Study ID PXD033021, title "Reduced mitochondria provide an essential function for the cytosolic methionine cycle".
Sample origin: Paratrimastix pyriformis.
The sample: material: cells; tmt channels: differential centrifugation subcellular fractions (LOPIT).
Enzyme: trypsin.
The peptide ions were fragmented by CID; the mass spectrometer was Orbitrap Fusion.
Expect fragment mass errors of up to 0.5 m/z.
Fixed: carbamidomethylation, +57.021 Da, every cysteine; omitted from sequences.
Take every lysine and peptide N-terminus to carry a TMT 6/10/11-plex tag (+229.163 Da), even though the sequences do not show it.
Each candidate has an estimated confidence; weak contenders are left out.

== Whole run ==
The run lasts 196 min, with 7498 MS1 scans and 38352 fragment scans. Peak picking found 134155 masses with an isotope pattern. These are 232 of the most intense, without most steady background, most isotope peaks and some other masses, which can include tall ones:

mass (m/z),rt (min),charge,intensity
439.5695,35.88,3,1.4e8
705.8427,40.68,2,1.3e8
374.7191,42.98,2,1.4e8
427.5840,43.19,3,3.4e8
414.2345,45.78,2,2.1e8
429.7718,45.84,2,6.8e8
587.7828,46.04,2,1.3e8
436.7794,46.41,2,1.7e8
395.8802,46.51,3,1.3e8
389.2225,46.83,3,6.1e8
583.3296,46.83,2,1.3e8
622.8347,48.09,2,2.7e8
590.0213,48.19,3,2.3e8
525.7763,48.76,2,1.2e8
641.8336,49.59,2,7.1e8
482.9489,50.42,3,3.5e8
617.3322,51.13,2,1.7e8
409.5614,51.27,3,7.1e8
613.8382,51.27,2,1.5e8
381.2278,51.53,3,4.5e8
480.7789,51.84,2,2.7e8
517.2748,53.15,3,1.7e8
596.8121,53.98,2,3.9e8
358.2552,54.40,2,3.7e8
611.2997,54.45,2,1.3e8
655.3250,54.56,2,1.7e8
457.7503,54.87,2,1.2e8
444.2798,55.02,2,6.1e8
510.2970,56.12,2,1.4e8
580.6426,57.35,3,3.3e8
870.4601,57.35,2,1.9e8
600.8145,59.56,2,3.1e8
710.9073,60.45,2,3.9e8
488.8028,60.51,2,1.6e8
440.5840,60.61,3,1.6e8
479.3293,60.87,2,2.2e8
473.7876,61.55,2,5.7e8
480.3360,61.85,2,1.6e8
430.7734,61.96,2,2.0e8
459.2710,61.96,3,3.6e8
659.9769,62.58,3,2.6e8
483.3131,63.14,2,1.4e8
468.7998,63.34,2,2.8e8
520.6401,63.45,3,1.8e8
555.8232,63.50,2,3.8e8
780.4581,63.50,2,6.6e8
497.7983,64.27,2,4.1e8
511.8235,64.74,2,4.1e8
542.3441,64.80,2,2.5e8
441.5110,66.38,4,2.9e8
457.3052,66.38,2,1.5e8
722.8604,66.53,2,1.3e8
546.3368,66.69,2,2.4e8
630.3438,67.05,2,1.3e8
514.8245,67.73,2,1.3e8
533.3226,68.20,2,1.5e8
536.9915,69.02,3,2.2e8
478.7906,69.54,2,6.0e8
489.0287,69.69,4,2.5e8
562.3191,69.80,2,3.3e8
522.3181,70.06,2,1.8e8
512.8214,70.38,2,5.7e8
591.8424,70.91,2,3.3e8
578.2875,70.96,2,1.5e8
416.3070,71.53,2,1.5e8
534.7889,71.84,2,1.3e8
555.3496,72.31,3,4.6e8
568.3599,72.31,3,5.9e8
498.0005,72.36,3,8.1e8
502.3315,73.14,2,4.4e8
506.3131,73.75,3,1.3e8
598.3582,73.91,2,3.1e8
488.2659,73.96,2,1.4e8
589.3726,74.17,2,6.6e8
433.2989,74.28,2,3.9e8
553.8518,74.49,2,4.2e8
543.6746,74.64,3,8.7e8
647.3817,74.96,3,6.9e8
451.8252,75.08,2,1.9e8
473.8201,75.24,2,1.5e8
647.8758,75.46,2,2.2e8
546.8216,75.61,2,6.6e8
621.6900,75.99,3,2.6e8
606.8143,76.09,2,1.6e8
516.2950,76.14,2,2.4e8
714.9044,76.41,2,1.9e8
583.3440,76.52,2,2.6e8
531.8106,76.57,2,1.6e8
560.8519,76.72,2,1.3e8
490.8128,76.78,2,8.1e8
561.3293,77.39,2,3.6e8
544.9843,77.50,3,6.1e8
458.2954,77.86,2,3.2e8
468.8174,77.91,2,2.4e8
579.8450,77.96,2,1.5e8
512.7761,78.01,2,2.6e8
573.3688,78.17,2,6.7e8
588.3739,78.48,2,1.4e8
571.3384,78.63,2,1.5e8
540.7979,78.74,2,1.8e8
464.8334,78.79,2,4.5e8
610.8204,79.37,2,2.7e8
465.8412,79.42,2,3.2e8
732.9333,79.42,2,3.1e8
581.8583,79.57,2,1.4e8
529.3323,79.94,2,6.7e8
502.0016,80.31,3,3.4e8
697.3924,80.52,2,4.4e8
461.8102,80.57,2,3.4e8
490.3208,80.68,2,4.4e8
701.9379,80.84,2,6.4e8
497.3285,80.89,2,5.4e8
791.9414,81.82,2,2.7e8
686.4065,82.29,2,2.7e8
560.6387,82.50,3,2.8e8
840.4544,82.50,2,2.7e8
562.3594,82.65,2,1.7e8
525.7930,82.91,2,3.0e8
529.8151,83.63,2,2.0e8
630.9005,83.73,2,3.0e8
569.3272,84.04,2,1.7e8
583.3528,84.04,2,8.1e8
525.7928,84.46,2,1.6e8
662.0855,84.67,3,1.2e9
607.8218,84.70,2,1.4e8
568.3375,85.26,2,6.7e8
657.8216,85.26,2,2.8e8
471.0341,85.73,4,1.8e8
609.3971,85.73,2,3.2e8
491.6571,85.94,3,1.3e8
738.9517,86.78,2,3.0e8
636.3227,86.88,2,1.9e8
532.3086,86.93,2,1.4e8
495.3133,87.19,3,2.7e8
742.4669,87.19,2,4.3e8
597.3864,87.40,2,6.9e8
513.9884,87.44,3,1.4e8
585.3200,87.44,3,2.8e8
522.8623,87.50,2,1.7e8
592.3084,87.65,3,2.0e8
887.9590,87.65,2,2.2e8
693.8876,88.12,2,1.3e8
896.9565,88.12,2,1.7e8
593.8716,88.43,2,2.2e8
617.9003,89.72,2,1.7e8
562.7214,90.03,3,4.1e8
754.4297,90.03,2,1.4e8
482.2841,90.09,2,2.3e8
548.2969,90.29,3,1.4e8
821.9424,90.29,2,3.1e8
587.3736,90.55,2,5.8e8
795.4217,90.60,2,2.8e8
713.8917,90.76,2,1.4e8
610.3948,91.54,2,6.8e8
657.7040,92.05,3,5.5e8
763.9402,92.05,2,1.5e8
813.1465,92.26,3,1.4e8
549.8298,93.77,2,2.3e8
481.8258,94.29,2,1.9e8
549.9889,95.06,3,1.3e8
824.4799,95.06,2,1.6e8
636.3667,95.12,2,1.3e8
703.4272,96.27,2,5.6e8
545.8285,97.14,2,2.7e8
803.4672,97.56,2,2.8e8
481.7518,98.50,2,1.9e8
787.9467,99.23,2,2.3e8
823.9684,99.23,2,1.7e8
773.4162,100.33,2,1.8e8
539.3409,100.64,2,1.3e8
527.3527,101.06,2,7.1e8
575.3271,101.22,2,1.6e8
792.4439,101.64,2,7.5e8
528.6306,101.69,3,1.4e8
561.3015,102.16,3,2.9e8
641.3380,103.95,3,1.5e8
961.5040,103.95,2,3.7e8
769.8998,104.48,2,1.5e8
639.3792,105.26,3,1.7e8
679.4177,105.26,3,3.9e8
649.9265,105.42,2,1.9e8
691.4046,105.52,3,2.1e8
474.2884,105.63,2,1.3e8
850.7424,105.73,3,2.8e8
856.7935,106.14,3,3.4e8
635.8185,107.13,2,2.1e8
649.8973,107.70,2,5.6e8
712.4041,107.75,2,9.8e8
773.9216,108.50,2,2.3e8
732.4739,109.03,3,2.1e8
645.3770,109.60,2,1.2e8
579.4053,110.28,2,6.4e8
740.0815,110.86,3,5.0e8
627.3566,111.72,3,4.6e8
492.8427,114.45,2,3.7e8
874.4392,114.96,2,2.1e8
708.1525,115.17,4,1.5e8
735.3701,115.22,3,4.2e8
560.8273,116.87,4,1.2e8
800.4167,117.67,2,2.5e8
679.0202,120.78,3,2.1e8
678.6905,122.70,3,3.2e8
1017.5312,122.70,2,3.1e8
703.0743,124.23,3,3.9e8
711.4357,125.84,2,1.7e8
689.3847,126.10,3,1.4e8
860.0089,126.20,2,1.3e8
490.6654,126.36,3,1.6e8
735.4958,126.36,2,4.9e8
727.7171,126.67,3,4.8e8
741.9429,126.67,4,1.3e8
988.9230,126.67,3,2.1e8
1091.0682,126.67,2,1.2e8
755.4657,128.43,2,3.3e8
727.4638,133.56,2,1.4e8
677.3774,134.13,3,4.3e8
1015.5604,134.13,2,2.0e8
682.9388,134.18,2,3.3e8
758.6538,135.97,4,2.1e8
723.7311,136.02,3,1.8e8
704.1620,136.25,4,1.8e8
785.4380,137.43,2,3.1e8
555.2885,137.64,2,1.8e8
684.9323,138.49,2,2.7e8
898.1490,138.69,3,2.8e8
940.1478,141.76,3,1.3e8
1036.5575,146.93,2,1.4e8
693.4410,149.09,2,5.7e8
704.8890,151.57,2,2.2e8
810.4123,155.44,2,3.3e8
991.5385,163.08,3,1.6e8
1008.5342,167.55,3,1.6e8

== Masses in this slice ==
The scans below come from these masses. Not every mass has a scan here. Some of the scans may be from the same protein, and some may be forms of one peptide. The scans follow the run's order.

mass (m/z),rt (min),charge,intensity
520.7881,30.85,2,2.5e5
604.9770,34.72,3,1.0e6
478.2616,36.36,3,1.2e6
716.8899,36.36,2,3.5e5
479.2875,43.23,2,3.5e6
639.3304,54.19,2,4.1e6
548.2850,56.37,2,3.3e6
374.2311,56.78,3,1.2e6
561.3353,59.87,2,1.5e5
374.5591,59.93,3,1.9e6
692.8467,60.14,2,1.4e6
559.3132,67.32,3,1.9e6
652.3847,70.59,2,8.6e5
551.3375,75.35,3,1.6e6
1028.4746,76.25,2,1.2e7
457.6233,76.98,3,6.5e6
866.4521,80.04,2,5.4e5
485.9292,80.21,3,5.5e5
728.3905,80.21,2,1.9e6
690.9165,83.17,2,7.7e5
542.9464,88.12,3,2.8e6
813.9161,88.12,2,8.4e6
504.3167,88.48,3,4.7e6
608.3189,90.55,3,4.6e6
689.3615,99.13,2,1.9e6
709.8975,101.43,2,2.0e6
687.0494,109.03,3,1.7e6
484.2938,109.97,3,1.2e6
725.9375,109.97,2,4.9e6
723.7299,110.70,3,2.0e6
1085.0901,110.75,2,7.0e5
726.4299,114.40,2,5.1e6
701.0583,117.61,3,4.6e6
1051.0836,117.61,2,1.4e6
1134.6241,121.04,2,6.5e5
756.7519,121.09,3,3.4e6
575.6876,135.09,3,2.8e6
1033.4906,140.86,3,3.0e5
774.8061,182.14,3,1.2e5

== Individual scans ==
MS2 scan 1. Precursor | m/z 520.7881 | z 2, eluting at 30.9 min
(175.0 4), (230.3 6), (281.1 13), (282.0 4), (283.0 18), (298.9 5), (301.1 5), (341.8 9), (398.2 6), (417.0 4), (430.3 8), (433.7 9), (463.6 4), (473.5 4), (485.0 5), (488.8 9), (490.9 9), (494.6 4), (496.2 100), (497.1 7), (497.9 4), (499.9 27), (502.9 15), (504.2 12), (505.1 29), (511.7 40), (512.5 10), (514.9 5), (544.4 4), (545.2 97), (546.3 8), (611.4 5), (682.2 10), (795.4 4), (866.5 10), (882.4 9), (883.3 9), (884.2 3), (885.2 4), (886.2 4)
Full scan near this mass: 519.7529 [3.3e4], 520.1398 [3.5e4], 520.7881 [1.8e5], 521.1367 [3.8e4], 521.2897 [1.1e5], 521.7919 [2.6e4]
Peptide: AEDHLAR
How sure: 99%
Alternative assignments: none
Peak identities:
496.2: y4
545.2: b3
511.7: precursor-H2O 2+
866.5: b6
682.2: b4
341.8: b4 2+
433.7: b6 2+
546.3: b3 13C
430.3: b2
497.1: y4 13C
398.2: b5 2+
301.1: b1
175.0: y1
795.4: b5

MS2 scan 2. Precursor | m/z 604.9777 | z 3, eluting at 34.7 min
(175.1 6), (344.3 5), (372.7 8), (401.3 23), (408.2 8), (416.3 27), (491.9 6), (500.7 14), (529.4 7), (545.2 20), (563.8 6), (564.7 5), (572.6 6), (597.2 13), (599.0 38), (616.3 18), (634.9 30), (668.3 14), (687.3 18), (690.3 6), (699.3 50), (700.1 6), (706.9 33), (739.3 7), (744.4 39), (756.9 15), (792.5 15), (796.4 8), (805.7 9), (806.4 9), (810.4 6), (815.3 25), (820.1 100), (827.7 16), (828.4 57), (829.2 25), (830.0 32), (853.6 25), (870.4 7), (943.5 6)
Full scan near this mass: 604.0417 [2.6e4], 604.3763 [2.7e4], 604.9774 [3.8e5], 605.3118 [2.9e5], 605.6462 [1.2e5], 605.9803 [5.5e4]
Peptide: ADEAAGAQGGAAGRPER
How sure: 99%
Alternative assignments: none
Peak identities:
820.1: b16 2+
699.3: y15 2+
744.4: b6
599.0: precursor-H2O 3+
706.9: b14 2+
634.9: y14 2+
416.3: b2
815.3: b7
401.3: y3
545.2: b3
687.3: b5
616.3: b4
756.9: y16 2+
668.3: y6-NH3
500.7: b9 2+
597.2: y5-NH3
796.4: y8-NH3
870.4: y9
739.3: y7-NH3
529.4: b10 2+
690.3: y15-H2O 2+
563.8: y12 2+
175.1: y1
943.5: b8

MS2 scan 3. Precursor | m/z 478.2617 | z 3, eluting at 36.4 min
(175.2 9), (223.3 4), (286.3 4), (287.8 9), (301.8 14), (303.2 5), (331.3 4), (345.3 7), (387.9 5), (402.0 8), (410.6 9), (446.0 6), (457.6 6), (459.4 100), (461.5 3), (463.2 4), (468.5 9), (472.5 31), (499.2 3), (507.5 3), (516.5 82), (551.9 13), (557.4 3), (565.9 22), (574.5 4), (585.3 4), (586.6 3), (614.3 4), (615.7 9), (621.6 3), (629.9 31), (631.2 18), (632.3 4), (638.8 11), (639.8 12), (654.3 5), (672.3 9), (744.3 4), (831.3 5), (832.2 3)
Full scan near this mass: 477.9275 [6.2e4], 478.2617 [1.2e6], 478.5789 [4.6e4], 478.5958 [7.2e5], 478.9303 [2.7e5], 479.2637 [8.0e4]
Peptide: RSESLDNVQR
How sure: 99%
Alternative assignments: none
Peak identities:
459.4: b6 2+
516.5: b7 2+ or y4
629.9: b9 2+
472.5: precursor-H2O 3+
565.9: b8 2+
631.2: y5
301.8: b3 2+
672.3: b4-NH3
175.2: y1
402.0: b5 2+ or y3
345.3: b4 2+
303.2: y2
831.3: y7
744.3: y6
585.3: b3-NH3
632.3: y5 13C
614.3: y5-NH3
499.2: y4-NH3

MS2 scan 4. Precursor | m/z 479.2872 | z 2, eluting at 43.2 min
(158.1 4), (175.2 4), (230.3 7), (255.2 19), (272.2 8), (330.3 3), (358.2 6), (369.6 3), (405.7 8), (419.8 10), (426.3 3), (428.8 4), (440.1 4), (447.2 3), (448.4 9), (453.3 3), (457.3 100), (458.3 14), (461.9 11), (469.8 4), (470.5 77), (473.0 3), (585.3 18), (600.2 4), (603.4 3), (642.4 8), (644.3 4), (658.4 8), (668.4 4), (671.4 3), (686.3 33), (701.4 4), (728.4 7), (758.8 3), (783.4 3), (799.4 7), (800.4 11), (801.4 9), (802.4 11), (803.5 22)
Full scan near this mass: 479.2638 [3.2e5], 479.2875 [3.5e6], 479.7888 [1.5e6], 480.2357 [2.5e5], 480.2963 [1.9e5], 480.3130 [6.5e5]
Peptide: GALNTPR
How sure: 98%
Alternative assignments: none
Peak identities:
470.5: precursor-H2O 2+
686.3: b5
255.2: y2-NH3
585.3: b4
658.4: a5
272.2: y2
358.2: b2
600.2: y5
668.4: b5-H2O
175.2: y1
158.1: y1-NH3
783.4: b6
671.4: y6
453.3: b3-H2O
330.3: a2

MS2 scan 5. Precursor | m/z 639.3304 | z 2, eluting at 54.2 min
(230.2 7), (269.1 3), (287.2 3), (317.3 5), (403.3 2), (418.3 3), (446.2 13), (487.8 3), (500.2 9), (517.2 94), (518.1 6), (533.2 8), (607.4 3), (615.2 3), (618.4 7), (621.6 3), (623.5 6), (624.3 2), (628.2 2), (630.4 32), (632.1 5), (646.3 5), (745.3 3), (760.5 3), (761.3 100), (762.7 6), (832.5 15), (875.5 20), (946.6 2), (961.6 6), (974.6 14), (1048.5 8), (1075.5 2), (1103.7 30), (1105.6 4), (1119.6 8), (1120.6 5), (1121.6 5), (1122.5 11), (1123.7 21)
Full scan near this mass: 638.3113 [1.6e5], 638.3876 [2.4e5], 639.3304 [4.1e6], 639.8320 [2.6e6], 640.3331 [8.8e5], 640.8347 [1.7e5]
Peptide: SESLDNVQ(deam)R
How sure: 99%
Alternative assignments: none
Peak identities:
761.3: b5
517.2: y4
630.4: precursor-H2O 2+
1103.7: b8
875.5: b6
832.5: y7
974.6: b7
446.2: b2
500.2: y4-NH3
533.2: b3
618.4: a4
961.6: y8
518.1: y4 13C
646.3: b4
317.3: b1
632.1: y5
418.3: a2
287.2: y2-NH3
745.3: y6
615.2: y5-NH3
1075.5: a8
403.3: y3
628.2: b4-H2O

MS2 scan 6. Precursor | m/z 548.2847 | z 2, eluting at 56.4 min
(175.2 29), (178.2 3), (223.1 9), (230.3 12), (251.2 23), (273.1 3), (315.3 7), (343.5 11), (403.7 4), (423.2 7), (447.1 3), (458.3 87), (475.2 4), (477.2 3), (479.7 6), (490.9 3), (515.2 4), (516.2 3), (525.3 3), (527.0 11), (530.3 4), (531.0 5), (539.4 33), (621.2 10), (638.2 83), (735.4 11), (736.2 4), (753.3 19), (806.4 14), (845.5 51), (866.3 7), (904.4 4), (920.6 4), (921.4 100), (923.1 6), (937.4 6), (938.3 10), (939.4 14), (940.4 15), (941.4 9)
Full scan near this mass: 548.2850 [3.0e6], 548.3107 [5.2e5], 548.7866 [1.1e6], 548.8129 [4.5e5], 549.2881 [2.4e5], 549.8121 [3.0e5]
Peptide: IDYNADR
How sure: 99%
Alternative assignments: none
Peak identities:
921.4: b6
458.3: b2
638.2: y5
539.4: precursor-H2O 2+
175.2: y1
753.3: y6
806.4: b5
735.4: b4
621.2: b3 or y5-NH3
315.3: a1
904.4: b6-NH3
475.2: y4
273.1: y2-NH3

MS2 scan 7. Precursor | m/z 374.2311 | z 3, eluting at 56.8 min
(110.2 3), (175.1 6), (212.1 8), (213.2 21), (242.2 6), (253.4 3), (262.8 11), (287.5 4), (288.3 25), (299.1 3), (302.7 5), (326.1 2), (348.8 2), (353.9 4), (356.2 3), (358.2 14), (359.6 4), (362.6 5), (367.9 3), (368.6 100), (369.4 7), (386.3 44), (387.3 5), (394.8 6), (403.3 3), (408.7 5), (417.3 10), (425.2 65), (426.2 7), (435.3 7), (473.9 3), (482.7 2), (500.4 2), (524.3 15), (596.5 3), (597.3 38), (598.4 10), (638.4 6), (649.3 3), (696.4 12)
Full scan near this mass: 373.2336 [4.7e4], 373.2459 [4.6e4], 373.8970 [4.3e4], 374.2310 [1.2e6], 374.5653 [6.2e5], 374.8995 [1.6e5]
Peptide: GVPNVHLR
How sure: 99%
Alternative assignments: none
Peak identities:
425.2: y3
386.3: b2
597.3: b4
288.3: y2
213.2: y3 2+
524.3: y4
358.2: a2
696.4: b5
262.8: y4 2+
417.3: b6 2+
598.4: b4 13C
426.2: y3 13C
175.1: y1
638.4: y5
387.3: b2 13C
473.9: b7 2+
110.2: imm. H
348.8: b5 2+

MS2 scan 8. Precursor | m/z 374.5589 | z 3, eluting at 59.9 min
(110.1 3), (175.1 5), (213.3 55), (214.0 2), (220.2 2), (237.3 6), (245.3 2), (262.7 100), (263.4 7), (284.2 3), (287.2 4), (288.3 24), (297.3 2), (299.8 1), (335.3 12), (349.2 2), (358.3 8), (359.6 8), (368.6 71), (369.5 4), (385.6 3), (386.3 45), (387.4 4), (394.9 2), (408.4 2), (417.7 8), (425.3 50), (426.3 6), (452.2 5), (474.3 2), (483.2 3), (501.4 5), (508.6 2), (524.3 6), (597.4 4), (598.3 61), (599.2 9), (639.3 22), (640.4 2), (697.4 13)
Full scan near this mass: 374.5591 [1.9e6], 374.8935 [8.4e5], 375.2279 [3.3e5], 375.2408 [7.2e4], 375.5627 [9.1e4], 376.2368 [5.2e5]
Relative to scan 7, the neutral mass is about 0.98 Da heavier. Recurring here: that scan's b2, b6 2+, y1, y2, y3, y3 2+, y4 and y4 2+.
Peptide: GVPN(deam)VHLR
How sure: 99%
Alternative assignments: none
Peak identities:
262.7: y4 2+
598.3: b4
213.3: y3 2+
425.3: y3
386.3: b2
288.3: y2
639.3: y5
697.4: b5
599.2: b4 13C
358.3: a2
417.7: b6 2+
524.3: y4
426.3: y3 13C
175.1: y1
387.4: b2 13C
287.2: b1
110.1: imm. H
483.2: b3
640.4: y5 13C

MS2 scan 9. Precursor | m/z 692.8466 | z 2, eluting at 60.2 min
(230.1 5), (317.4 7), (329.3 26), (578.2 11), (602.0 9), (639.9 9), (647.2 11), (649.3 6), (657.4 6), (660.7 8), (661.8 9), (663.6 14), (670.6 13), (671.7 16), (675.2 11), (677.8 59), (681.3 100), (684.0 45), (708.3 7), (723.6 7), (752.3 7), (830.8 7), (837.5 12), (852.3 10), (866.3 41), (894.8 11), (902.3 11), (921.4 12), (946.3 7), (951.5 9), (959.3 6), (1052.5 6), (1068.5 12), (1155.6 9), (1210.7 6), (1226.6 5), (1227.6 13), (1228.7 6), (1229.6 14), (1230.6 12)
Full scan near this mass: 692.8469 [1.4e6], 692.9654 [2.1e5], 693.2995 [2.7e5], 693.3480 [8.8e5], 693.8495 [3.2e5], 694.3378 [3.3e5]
Peptide: SFNVCNTGTR
How sure: 99%
Alternative assignments: none
Peak identities:
684.0: precursor-H2O 2+
1068.5: y9
837.5: b5
921.4: y8
578.2: b3
951.5: b6
708.3: y6
317.4: b1
1210.7: b9
1052.5: b7
649.3: a4

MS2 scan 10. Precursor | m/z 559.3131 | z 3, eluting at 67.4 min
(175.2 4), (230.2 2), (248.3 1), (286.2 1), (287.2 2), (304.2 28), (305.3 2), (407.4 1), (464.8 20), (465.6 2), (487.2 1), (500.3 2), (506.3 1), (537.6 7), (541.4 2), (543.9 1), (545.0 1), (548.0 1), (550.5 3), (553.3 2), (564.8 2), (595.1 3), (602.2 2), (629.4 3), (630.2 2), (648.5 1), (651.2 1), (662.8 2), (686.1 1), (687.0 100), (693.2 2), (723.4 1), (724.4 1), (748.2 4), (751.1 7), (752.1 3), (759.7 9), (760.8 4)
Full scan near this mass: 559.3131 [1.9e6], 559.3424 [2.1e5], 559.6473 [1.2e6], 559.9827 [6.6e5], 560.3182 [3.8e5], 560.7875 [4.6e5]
Peptide: LKIDAEEDER
How sure: 90%
Alternative assignments: none
Peak identities:
687.0: b8 2+
304.2: y2
464.8: b4 2+
748.2: y6
175.2: y1
629.4: b7 2+

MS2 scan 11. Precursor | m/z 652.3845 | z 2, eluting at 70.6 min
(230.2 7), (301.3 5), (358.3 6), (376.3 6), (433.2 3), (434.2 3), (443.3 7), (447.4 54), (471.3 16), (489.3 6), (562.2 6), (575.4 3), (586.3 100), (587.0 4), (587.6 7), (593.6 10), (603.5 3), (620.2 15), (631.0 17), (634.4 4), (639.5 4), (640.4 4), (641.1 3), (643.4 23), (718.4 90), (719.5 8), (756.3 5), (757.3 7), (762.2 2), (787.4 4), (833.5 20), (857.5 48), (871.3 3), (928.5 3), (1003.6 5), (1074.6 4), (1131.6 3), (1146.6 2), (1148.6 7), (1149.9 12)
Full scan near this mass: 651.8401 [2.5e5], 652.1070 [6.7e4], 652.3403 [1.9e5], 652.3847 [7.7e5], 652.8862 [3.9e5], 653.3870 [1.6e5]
Peptide: AGIN(deam)GVDAK
How sure: 99%
Alternative assignments: none
Peak identities:
586.3: b4
718.4: y5
447.4: y2
857.5: b7
833.5: y6
471.3: b3
719.5: y5 13C
443.3: a3
376.3: y1
562.2: y3
1003.6: y8
301.3: b1

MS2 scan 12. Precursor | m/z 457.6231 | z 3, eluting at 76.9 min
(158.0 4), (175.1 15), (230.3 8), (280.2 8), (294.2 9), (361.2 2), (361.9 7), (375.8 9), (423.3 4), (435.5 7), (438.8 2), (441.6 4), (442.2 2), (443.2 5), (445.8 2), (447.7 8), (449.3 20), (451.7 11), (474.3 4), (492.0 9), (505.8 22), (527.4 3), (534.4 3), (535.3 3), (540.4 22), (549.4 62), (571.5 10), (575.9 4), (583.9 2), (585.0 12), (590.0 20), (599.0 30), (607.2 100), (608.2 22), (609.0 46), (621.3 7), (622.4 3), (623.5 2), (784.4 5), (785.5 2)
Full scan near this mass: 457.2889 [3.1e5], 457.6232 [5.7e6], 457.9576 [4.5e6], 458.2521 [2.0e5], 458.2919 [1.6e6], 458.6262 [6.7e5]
Peptide: KYFISVR
How sure: 95%
Alternative assignments: none
Peak identities:
549.4: b5 2+
599.0: b6 2+
505.8: b4 2+
540.4: b5-H2O 2+
590.0: b6-H2O 2+
449.3: b3 2+
175.1: y1
451.7: precursor-H2O 3+
375.8: b2 2+
294.2: b1 2+
621.3: y5
784.4: y6
474.3: y4
158.0: y1-NH3
622.4: y5 13C
361.2: y3
785.5: y6 13C

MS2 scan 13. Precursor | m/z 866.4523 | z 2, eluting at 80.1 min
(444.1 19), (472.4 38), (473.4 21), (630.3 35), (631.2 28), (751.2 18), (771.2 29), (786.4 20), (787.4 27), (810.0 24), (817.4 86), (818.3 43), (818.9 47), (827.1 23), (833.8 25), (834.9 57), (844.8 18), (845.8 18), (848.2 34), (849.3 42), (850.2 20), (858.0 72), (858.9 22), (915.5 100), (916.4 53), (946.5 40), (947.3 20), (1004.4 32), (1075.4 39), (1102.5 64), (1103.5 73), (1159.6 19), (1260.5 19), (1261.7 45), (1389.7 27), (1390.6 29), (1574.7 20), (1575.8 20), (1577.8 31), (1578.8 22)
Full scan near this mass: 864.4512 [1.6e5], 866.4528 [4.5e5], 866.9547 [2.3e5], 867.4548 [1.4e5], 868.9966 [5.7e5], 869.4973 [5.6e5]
Peptide: LETEDEGVPSTAVR
How sure: 90%
Alternative assignments: none
Peak identities:
915.5: y9
817.4: b5
1102.5: b8
916.4: y9 13C
818.3: b5 13C
946.5: b6
472.4: b2
630.3: y6
1389.7: y13
947.3: b6 13C
786.4: y8
1159.6: y11
1260.5: y12

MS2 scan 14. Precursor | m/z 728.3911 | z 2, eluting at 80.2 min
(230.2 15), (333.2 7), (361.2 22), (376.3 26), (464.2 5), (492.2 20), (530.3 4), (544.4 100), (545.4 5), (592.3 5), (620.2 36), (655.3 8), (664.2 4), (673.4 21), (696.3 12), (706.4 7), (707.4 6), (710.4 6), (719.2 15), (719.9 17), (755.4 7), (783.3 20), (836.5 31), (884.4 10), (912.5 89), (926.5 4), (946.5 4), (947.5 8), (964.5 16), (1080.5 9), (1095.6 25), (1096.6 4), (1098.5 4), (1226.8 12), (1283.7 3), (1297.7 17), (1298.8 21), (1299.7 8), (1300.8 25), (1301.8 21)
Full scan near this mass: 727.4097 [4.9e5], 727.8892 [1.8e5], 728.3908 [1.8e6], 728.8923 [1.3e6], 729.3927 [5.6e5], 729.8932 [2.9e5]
Peptide: MMQYEPAK
How sure: 99%
Alternative assignments: none
Peak identities:
544.4: y3
912.5: b5
620.2: b3
836.5: y5
376.3: y1
1095.6: y7
361.2: b1
673.4: y4
492.2: b2
783.3: b4
964.5: y6
719.2: precursor-H2O 2+
1080.5: b7
947.5: y6-NH3
333.2: a1
755.4: a4
464.2: a2
592.3: a3
545.4: y3 13C
946.5: y6-H2O
1096.6: y7 13C

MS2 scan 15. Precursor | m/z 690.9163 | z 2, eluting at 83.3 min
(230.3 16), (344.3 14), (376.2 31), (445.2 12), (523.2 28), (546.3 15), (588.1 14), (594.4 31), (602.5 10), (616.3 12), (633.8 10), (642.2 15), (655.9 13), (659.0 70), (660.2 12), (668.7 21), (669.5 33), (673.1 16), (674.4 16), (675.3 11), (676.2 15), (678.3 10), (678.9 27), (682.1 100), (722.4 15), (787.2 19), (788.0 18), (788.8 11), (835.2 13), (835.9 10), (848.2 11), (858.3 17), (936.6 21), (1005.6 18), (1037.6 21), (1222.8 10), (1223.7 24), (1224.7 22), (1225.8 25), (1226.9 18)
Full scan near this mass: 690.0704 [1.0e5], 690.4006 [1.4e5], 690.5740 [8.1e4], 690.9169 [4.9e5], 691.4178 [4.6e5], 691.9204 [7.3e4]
Peptide: NTTLQAFK
How sure: 99%
Alternative assignments: none
Peak identities:
682.1: precursor-H2O 2+
594.4: y3
376.2: y1
523.2: y2
936.6: y6
1037.6: y7
1005.6: b7
858.3: b6
722.4: y4
546.3: b3
642.2: b4-NH3
344.3: b1
445.2: b2

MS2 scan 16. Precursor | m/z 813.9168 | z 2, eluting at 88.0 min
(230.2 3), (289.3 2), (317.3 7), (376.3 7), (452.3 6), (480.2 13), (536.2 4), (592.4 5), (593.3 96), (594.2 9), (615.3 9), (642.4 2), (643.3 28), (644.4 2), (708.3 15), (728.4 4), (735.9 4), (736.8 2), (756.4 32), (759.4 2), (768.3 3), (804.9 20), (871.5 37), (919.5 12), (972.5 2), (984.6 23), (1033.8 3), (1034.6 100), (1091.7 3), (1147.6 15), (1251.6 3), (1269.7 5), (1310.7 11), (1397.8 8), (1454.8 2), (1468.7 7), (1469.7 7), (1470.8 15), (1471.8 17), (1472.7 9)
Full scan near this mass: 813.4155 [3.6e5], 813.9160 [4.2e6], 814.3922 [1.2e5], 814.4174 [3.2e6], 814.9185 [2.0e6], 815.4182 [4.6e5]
Peptide: SYYIYDGCK
How sure: 99%
Alternative assignments: none
Peak identities:
1034.6: b6
593.3: y3
871.5: y5
756.4: b4
643.3: b3
984.6: y6
804.9: precursor-H2O 2+
708.3: y4
1147.6: y7
480.2: b2
919.5: b5
1310.7: y8
594.2: y3 13C
615.3: a3
376.3: y1
317.3: b1
452.3: a2
536.2: y2
728.4: a4
1251.6: b8
1091.7: b7
289.3: a1
644.4: b3 13C

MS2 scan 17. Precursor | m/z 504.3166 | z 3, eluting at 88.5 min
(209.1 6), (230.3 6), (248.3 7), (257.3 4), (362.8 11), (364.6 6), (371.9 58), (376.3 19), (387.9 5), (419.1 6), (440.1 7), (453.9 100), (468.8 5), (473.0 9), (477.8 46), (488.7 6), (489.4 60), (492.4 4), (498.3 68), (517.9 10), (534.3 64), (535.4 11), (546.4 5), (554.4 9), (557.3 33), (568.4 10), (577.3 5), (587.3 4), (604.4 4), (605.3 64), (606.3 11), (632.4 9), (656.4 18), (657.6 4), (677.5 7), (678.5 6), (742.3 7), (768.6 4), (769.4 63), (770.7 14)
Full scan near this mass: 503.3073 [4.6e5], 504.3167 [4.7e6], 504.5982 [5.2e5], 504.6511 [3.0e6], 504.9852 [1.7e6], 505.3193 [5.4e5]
Peptide: LVDVIHAGTK
How sure: 99%
Alternative assignments: none
Peak identities:
453.9: b6 2+
498.3: precursor-H2O 3+
534.3: y3
605.3: y4
769.4: b5
489.4: b7 2+
371.9: y5 2+
477.8: y7 2+
557.3: b3
376.3: y1
656.4: b4
606.3: y4 13C
362.8: y5-H2O 2+
517.9: b8 2+
568.4: b9 2+
742.3: y5
468.8: y7-H2O 2+
587.3: y4-H2O

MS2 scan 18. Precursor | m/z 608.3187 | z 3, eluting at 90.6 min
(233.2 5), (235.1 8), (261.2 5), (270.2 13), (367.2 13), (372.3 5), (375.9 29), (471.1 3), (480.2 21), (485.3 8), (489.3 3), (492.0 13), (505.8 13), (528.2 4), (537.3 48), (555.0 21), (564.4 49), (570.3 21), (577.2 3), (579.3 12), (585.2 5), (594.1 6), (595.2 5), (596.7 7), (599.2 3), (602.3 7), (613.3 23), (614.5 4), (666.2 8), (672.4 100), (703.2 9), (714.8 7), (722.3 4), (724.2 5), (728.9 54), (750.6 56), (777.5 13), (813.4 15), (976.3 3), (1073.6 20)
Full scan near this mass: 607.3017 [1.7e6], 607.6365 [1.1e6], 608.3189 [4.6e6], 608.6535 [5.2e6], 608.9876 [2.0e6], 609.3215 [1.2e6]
Peptide: AALQHPYFADLPHN
How sure: 99%
Alternative assignments: none
Peak identities:
672.4: b10 2+
750.6: b5
728.9: b11 2+
564.4: b13 3+
537.3: y9 2+
375.9: b5 2+
613.3: b4
570.3: b8-H2O 2+
480.2: y4
1073.6: y9
813.4: y7
270.2: y2
367.2: y3
505.8: b7 2+
777.5: b12 2+
579.3: b8 2+
485.3: b3
666.2: y6
602.3: precursor-H2O 3+
372.3: b2
614.5: b4 13C
976.3: y8
577.2: y5-H2O

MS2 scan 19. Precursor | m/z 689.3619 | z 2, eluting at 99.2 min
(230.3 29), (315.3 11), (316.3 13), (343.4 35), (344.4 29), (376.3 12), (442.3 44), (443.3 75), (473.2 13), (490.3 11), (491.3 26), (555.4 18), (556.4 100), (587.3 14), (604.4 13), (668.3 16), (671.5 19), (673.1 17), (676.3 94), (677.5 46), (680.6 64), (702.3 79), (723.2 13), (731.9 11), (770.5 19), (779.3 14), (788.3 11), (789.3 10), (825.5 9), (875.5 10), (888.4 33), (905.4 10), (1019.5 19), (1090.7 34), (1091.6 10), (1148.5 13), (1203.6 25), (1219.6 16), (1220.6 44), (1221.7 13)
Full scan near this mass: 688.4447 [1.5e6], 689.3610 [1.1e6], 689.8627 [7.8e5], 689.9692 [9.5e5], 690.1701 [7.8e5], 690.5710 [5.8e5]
Peptide: GWNDSVMALR
How sure: 99%
Alternative assignments: none
Peak identities:
676.3: y6
702.3: b4
680.6: precursor-H2O 2+
677.5: y6 13C
1090.7: b8
888.4: b6
1203.6: b9
1019.5: b7
587.3: b3
473.2: b2 or y4-NH3
490.3: y4
905.4: y8

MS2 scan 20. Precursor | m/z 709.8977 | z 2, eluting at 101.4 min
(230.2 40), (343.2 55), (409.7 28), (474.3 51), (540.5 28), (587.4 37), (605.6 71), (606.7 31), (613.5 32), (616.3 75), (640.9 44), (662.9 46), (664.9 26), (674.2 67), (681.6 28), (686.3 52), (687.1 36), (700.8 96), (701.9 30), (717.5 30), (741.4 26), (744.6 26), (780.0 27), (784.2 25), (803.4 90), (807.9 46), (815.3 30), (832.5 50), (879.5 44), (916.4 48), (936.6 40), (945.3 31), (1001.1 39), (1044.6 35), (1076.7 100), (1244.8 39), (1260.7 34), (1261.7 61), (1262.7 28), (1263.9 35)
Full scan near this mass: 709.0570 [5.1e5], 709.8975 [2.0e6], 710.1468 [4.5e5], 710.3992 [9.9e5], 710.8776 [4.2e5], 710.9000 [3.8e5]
Peptide: LMLSEIQAER
How sure: 99%
Alternative assignments: none
Peak identities:
1076.7: y9
700.8: precursor-H2O 2+
803.4: b5
616.3: y5
674.2: b4
343.2: b1
474.3: b2
832.5: y7
916.4: b6
1244.8: b9
587.4: b3
1044.6: b7
945.3: y8

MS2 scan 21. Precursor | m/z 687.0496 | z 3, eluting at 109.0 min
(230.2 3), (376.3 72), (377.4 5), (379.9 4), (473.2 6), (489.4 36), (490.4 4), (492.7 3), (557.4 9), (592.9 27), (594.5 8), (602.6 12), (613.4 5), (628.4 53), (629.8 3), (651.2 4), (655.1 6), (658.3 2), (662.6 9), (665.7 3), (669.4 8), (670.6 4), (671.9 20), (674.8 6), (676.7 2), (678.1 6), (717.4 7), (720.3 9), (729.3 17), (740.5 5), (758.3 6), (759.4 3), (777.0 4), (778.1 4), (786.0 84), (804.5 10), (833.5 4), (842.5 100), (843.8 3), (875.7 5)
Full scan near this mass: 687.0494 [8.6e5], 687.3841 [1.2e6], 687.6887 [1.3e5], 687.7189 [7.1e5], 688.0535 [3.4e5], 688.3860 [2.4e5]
Peptide: ATAPVADEEAASDLLK
How sure: 99%
Alternative assignments: none
Peak identities:
842.5: b15 2+
786.0: b14 2+
376.3: y1
628.4: b11 2+
489.4: y2
592.9: b10 2+
671.9: b12 2+
729.3: b13 2+
602.6: y3
804.5: y5
557.4: b9 2+
720.3: b13-H2O 2+
669.4: b5
717.4: y4
473.2: b3
377.4: y1 13C
875.7: y6
740.5: b6
490.4: y2 13C

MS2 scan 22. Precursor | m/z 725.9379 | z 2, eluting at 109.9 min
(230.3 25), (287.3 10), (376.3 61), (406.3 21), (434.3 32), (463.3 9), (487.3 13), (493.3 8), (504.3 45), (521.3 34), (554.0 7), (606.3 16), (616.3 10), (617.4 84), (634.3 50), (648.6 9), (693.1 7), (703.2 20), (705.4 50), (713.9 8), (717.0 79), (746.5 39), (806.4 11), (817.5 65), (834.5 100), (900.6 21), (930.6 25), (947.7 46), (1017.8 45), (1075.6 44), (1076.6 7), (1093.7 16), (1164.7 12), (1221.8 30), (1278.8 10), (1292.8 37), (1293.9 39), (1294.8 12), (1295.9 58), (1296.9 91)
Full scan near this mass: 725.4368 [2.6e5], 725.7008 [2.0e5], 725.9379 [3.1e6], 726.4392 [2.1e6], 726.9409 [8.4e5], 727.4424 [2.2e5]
Peptide: GFSLAELQK
How sure: 99%
Alternative assignments: none
Peak identities:
834.5: b6
617.4: y3
717.0: precursor-H2O 2+
817.5: y5
376.3: y1
634.3: b4
705.4: b5
504.3: y2
1017.8: y7
1075.6: b8
746.5: y4
521.3: b3
434.3: b2
930.6: y6
406.3: a2
487.3: y2-NH3
1164.7: y8
806.4: a6
287.3: b1
616.3: b4-H2O
493.3: a3
1076.6: b8 13C

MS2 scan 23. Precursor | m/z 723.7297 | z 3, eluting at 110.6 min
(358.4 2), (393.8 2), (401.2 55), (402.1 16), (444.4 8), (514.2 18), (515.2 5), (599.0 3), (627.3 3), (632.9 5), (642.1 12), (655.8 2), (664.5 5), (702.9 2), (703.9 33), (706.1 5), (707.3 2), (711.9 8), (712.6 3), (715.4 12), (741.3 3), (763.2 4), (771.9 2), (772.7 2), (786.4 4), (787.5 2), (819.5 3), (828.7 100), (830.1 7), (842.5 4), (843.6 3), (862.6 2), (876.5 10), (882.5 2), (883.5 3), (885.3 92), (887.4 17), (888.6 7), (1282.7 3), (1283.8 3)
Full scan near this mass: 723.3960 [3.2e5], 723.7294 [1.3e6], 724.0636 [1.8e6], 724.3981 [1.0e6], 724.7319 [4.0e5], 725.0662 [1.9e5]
Peptide: TQQQATPTELTNLLPER
How sure: 99%
Alternative assignments: none
Peak identities:
828.7: b13 2+
885.3: b14 2+
401.2: y3
514.2: y4
887.4: b6
402.1: y3 13C
715.4: b4
642.1: y11 2+
876.5: b14-H2O 2+ or b14-NH3 2+
888.6: b6 13C
515.2: y4 13C
664.5: b10 2+
632.9: y11-H2O 2+
786.4: b5
842.5: y7
627.3: y5
741.3: y6
1282.7: y11
1283.8: y11 13C
819.5: b13-H2O 2+
843.6: y7 13C
787.5: b5 13C

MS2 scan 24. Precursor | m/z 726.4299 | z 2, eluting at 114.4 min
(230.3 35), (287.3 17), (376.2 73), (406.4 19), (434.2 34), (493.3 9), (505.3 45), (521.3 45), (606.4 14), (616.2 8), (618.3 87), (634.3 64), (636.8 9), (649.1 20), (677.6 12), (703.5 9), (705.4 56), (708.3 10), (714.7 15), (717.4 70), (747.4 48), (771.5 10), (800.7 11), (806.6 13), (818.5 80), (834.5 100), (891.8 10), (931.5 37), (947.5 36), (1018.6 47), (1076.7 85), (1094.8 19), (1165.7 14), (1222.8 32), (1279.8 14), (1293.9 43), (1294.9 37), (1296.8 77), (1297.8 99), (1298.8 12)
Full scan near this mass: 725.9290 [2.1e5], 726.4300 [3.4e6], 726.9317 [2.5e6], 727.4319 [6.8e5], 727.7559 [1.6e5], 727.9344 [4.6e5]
Compared with scan 22, the neutral mass is about 0.98 Da heavier. Shared peaks include scan 22's b1, b2, b3, b4, b5, b6 and y1.
Peptide: GFSLAELQ(deam)K
How sure: 99%
Alternative assignments: none
Peak identities:
834.5: b6
618.3: y3
1076.7: b8
818.5: y5
376.2: y1
717.4: precursor-H2O 2+
634.3: b4
705.4: b5
747.4: y4
1018.6: y7
521.3: b3
505.3: y2
931.5: y6
947.5: b7
434.2: b2
406.4: a2
287.3: b1
1165.7: y8
606.4: a4
493.3: a3
616.2: b4-H2O

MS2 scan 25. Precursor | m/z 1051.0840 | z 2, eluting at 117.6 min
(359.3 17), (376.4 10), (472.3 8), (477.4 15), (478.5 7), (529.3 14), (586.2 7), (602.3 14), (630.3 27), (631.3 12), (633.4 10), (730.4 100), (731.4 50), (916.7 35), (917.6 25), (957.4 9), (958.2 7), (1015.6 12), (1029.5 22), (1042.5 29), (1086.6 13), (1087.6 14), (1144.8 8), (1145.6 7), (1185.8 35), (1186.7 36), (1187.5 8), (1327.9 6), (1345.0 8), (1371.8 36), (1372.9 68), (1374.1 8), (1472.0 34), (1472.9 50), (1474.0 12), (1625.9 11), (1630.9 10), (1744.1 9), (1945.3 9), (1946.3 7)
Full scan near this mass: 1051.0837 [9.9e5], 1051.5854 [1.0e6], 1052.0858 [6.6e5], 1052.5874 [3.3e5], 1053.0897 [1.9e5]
Peptide: ELGTPTEEVWPGVTK
How sure: 99%
Alternative assignments: none
Peak identities:
730.4: y5
731.4: y5 13C
1371.8: b10
916.7: y6
1185.8: b9
1472.0: y11
630.3: b4
917.6: y6 13C
359.3: b1
477.4: y2
602.3: a4
529.3: b3
1086.6: b8
1015.6: y7
631.3: b4 13C
376.4: y1
633.4: y4
957.4: b7
472.3: b2
1144.8: y8
1145.6: y8 13C
478.5: y2 13C

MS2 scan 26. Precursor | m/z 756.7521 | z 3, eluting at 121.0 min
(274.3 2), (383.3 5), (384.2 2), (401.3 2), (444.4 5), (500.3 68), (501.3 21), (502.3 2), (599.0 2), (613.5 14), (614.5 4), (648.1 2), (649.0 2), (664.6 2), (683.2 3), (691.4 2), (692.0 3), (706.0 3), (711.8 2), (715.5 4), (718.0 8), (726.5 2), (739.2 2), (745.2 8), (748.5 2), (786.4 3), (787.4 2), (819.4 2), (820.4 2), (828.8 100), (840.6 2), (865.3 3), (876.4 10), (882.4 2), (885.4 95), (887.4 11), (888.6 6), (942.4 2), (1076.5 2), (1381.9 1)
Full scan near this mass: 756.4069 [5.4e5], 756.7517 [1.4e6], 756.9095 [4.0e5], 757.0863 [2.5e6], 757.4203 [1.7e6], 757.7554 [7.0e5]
Compared with scan 23, this peptide measures about 99.07 Da heavier. Recurring here: that scan's b4, b5, b6, b10 2+, b13 2+ and b14 2+. Shifted by that mass, divided by the ion's charge: that scan's y3 to 500.3 (y4 here), y4 to 613.5 (y5 here), y5 to 726.5 (y6 here), y6 to 840.6 (y7 here), y11 2+ to 691.4 (y12 2+ here).
Peptide: TQQQATPTELTNLLPERV
How sure: 99%
Alternative assignments: none
Peak identities:
828.8: b13 2+
885.4: b14 2+
500.3: y4
501.3: y4 13C
613.5: y5
887.4: b6
876.4: b14-H2O 2+ or b14-NH3 2+
444.4: b6 2+
715.5: b4
614.5: y5 13C
786.4: b5
706.0: b11-H2O 2+
840.6: y7
664.6: b10 2+
691.4: y12 2+
599.0: b9-H2O 2+
726.5: y6
787.4: b5 13C

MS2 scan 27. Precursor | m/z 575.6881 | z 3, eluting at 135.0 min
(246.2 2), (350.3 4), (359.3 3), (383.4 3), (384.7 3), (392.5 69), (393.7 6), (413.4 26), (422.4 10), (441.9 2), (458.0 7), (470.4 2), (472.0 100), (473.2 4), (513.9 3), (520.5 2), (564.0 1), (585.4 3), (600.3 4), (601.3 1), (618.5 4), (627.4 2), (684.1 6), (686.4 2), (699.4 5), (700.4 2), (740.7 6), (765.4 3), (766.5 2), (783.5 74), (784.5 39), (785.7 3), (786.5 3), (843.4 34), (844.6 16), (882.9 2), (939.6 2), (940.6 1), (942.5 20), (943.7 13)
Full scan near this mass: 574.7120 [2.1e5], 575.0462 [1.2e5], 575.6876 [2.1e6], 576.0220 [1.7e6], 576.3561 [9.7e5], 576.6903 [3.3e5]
Peptide: GALNTPRQ(deam)APLK
How sure: 25%
Alternative assignments: GALNTPRQAPLK with an M+1 precursor (prob. 10%)
Either deamidation, or the instrument picked a heavier isotope.
Peak identities for the first candidate:
472.0: y6 2+
783.5: b6
392.5: b6 2+
784.5: b6 13C
942.5: y6
943.7: y6 13C
765.4: b6-H2O
786.5: y5
359.3: y1-NH3
383.4: b6-H2O 2+
585.4: b4
686.4: b5
939.6: b7
766.5: b6-H2O 13C
940.6: b7 13C

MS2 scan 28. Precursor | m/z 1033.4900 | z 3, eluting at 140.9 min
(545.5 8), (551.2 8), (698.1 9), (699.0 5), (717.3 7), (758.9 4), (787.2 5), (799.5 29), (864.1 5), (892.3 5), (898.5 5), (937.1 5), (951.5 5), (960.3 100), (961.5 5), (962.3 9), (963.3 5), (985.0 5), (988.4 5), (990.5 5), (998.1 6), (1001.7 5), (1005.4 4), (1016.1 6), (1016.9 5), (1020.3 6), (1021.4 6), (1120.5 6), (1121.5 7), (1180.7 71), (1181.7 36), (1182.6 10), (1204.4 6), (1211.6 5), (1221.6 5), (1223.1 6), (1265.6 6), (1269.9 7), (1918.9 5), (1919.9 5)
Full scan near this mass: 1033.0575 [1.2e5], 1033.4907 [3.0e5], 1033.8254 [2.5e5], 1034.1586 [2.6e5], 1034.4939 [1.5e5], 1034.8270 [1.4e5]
Peptide: FNPEFGCVPPQAQQEIEVTFCSER
How sure: 90%
Alternative assignments: none
Peak identities:
960.3: y16 2+
1180.7: b8
1181.7: b8 13C
799.5: y6
698.1: y5
551.2: y4
717.3: b4
898.5: y7
1919.9: y16 13C
1918.9: y16

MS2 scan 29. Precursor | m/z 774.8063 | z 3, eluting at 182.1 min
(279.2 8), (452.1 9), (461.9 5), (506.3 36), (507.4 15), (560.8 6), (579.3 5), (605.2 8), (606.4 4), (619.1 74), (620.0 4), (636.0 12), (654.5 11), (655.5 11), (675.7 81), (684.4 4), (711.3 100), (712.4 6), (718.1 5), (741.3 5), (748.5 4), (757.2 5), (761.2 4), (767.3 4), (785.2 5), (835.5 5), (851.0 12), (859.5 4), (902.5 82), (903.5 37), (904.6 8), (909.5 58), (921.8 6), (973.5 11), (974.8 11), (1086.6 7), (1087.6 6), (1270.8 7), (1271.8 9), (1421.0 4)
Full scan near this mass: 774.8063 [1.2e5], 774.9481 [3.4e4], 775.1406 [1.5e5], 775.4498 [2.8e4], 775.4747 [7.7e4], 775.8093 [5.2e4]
Peptide: IVVLPGLSEVLAPSLVPSFR
How sure: 90%
Alternative assignments: none
Peak identities:
711.3: b12 2+
902.5: y8
675.7: b11 2+
619.1: b10 2+
909.5: b16 2+
903.5: y8 13C
506.3: y4
507.4: y4 13C
851.0: b15-H2O 2+ or b15-NH3 2+
973.5: y9
654.5: b4
452.1: y8 2+
605.2: y5
1086.6: y10
1087.6: y10 13C
921.8: b7
1421.0: b12
859.5: b15 2+
606.4: y5 13C

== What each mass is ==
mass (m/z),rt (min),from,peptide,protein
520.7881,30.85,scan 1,AEDHLAR,TmcB/TmcC TPR repeats domain-containing protein (A0ABQ8UZF1)
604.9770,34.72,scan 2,ADEAAGAQGGAAGRPER,TmcB/TmcC TPR repeats domain-containing protein (A0ABQ8UZF1)
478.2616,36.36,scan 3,RSESLDNVQR,60S ribosomal protein L13 (A0ABQ8UEC2)
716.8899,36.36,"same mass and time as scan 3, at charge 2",RSESLDNVQR,60S ribosomal protein L13 (A0ABQ8UEC2)
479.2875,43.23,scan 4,GALNTPR,60S ribosomal protein L13 (A0ABQ8UEC2)
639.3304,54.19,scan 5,SESLDNVQ(deam)R,60S ribosomal protein L13 (A0ABQ8UEC2)
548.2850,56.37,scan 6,IDYNADR,Ubiquitin carboxyl-terminal hydrolase 47 C-terminal domain-containing protein (A0ABQ8UQB4)
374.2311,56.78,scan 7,GVPNVHLR,60S ribosomal protein L13 (A0ABQ8UEC2)
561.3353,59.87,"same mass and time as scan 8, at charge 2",GVPN(deam)VHLR,60S ribosomal protein L13 (A0ABQ8UEC2)
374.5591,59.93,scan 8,GVPN(deam)VHLR,60S ribosomal protein L13 (A0ABQ8UEC2)
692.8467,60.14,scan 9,SFNVCNTGTR,Hydrocephalus-inducing protein (A0ABQ8UU02)
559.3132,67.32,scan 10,LKIDAEEDER,Trichohyalin-plectin-homology domain-containing protein (A0ABQ8USV3)
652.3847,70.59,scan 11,AGIN(deam)GVDAK,60S ribosomal protein L13 (A0ABQ8UEC2)
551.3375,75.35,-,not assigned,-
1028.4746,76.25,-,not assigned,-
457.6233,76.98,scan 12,KYFISVR,MIP plasma membrane transporter (A0ABQ8UVS4)
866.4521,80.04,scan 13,LETEDEGVPSTAVR,cyclin-dependent kinase (A0ABQ8UK80)
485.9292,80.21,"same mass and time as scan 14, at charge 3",MMQYEPAK,cyclin-dependent kinase (A0ABQ8UK80)
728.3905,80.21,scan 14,MMQYEPAK,cyclin-dependent kinase (A0ABQ8UK80)
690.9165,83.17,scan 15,NTTLQAFK,Ubiquitin carboxyl-terminal hydrolase 47 C-terminal domain-containing protein (A0ABQ8UQB4)
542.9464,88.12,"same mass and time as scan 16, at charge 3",SYYIYDGCK,Ubiquitin carboxyl-terminal hydrolase 47 C-terminal domain-containing protein (A0ABQ8UQB4)
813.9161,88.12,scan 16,SYYIYDGCK,Ubiquitin carboxyl-terminal hydrolase 47 C-terminal domain-containing protein (A0ABQ8UQB4)
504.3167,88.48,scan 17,LVDVIHAGTK,cyclin-dependent kinase (A0ABQ8UK80)
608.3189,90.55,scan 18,AALQHPYFADLPHN,cyclin-dependent kinase (A0ABQ8UK80)
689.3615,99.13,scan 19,GWNDSVMALR,Trichohyalin-plectin-homology domain-containing protein (A0ABQ8USV3)
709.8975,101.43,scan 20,LMLSEIQAER,Trichohyalin-plectin-homology domain-containing protein (A0ABQ8USV3)
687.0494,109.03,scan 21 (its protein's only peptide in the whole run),ATAPVADEEAASDLLK,Uncharacterized protein (A0ABQ8UWS2) (rests on one peptide)
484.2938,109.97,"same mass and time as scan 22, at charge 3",GFSLAELQK,60S ribosomal protein L13 (A0ABQ8UEC2)
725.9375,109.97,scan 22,GFSLAELQK,60S ribosomal protein L13 (A0ABQ8UEC2)
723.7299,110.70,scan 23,TQQQATPTELTNLLPER,MIP plasma membrane transporter (A0ABQ8UVS4)
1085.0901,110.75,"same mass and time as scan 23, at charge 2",TQQQATPTELTNLLPER,MIP plasma membrane transporter (A0ABQ8UVS4)
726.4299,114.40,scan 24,GFSLAELQ(deam)K,60S ribosomal protein L13 (A0ABQ8UEC2)
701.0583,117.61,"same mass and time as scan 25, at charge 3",ELGTPTEEVWPGVTK,cyclin-dependent kinase (A0ABQ8UK80)
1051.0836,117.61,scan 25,ELGTPTEEVWPGVTK,cyclin-dependent kinase (A0ABQ8UK80)
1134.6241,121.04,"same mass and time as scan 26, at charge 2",TQQQATPTELTNLLPERV,MIP plasma membrane transporter (A0ABQ8UVS4)
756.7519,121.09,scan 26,TQQQATPTELTNLLPERV,MIP plasma membrane transporter (A0ABQ8UVS4)
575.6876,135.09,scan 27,GALNTPRQ(deam)APLK (only a guess),"60S ribosomal protein L13 (A0ABQ8UEC2), if the peptide is right"
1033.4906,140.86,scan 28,FNPEFGCVPPQAQQEIEVTFCSER,Hydrocephalus-inducing protein (A0ABQ8UU02)
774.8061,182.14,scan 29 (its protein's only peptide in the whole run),IVVLPGLSEVLAPSLVPSFR,Uncharacterized protein (A0ABQ8UQ84) (rests on one peptide)

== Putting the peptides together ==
- Scans 1 and 2: 2 peptides of TmcB/TmcC TPR repeats domain-containing protein (PAPYR_1365, A0ABQ8UZF1). These scans cover residues 699-715 and 1536-1542 of its 1833 residues.
- Scans 3, 4, 5, 7, 8, 11, 22 and 24: 6 peptides of 60S ribosomal protein L13 (PAPYR_9281, A0ABQ8UEC2). These scans cover residues 7-14, 74-91, 102-111 and 133-139 of its 150 residues. Scan 27 may belong here too.
- Scans 6, 15 and 16: 3 peptides of Ubiquitin carboxyl-terminal hydrolase 47 C-terminal domain-containing protein (PAPYR_2407, A0ABQ8UQB4). These scans cover residues 116-123, 335-343 and 490-496 of its 529 residues.
- Scans 9 and 28: 2 peptides of Hydrocephalus-inducing protein (PAPYR_1599, A0ABQ8UU02). These scans cover residues 126-135 and 475-498 of its 585 residues.
- Scans 10, 19 and 20: 3 peptides of Trichohyalin-plectin-homology domain-containing protein (PAPYR_1412, A0ABQ8USV3). These scans cover residues 51-60, 79-88 and 118-127 of its 552 residues.
- Scans 12, 23 and 26: 3 peptides of MIP plasma membrane transporter (PAPYR_2035, A0ABQ8UVS4). These scans cover residues 33-39 and 303-320 of its 320 residues.
- Scans 13, 14, 17, 18 and 25: 5 peptides of cyclin-dependent kinase (PAPYR_4366, A0ABQ8UK80). These scans cover residues 48-61, 77-86, 229-243, 277-284 and 290-303 of its 303 residues.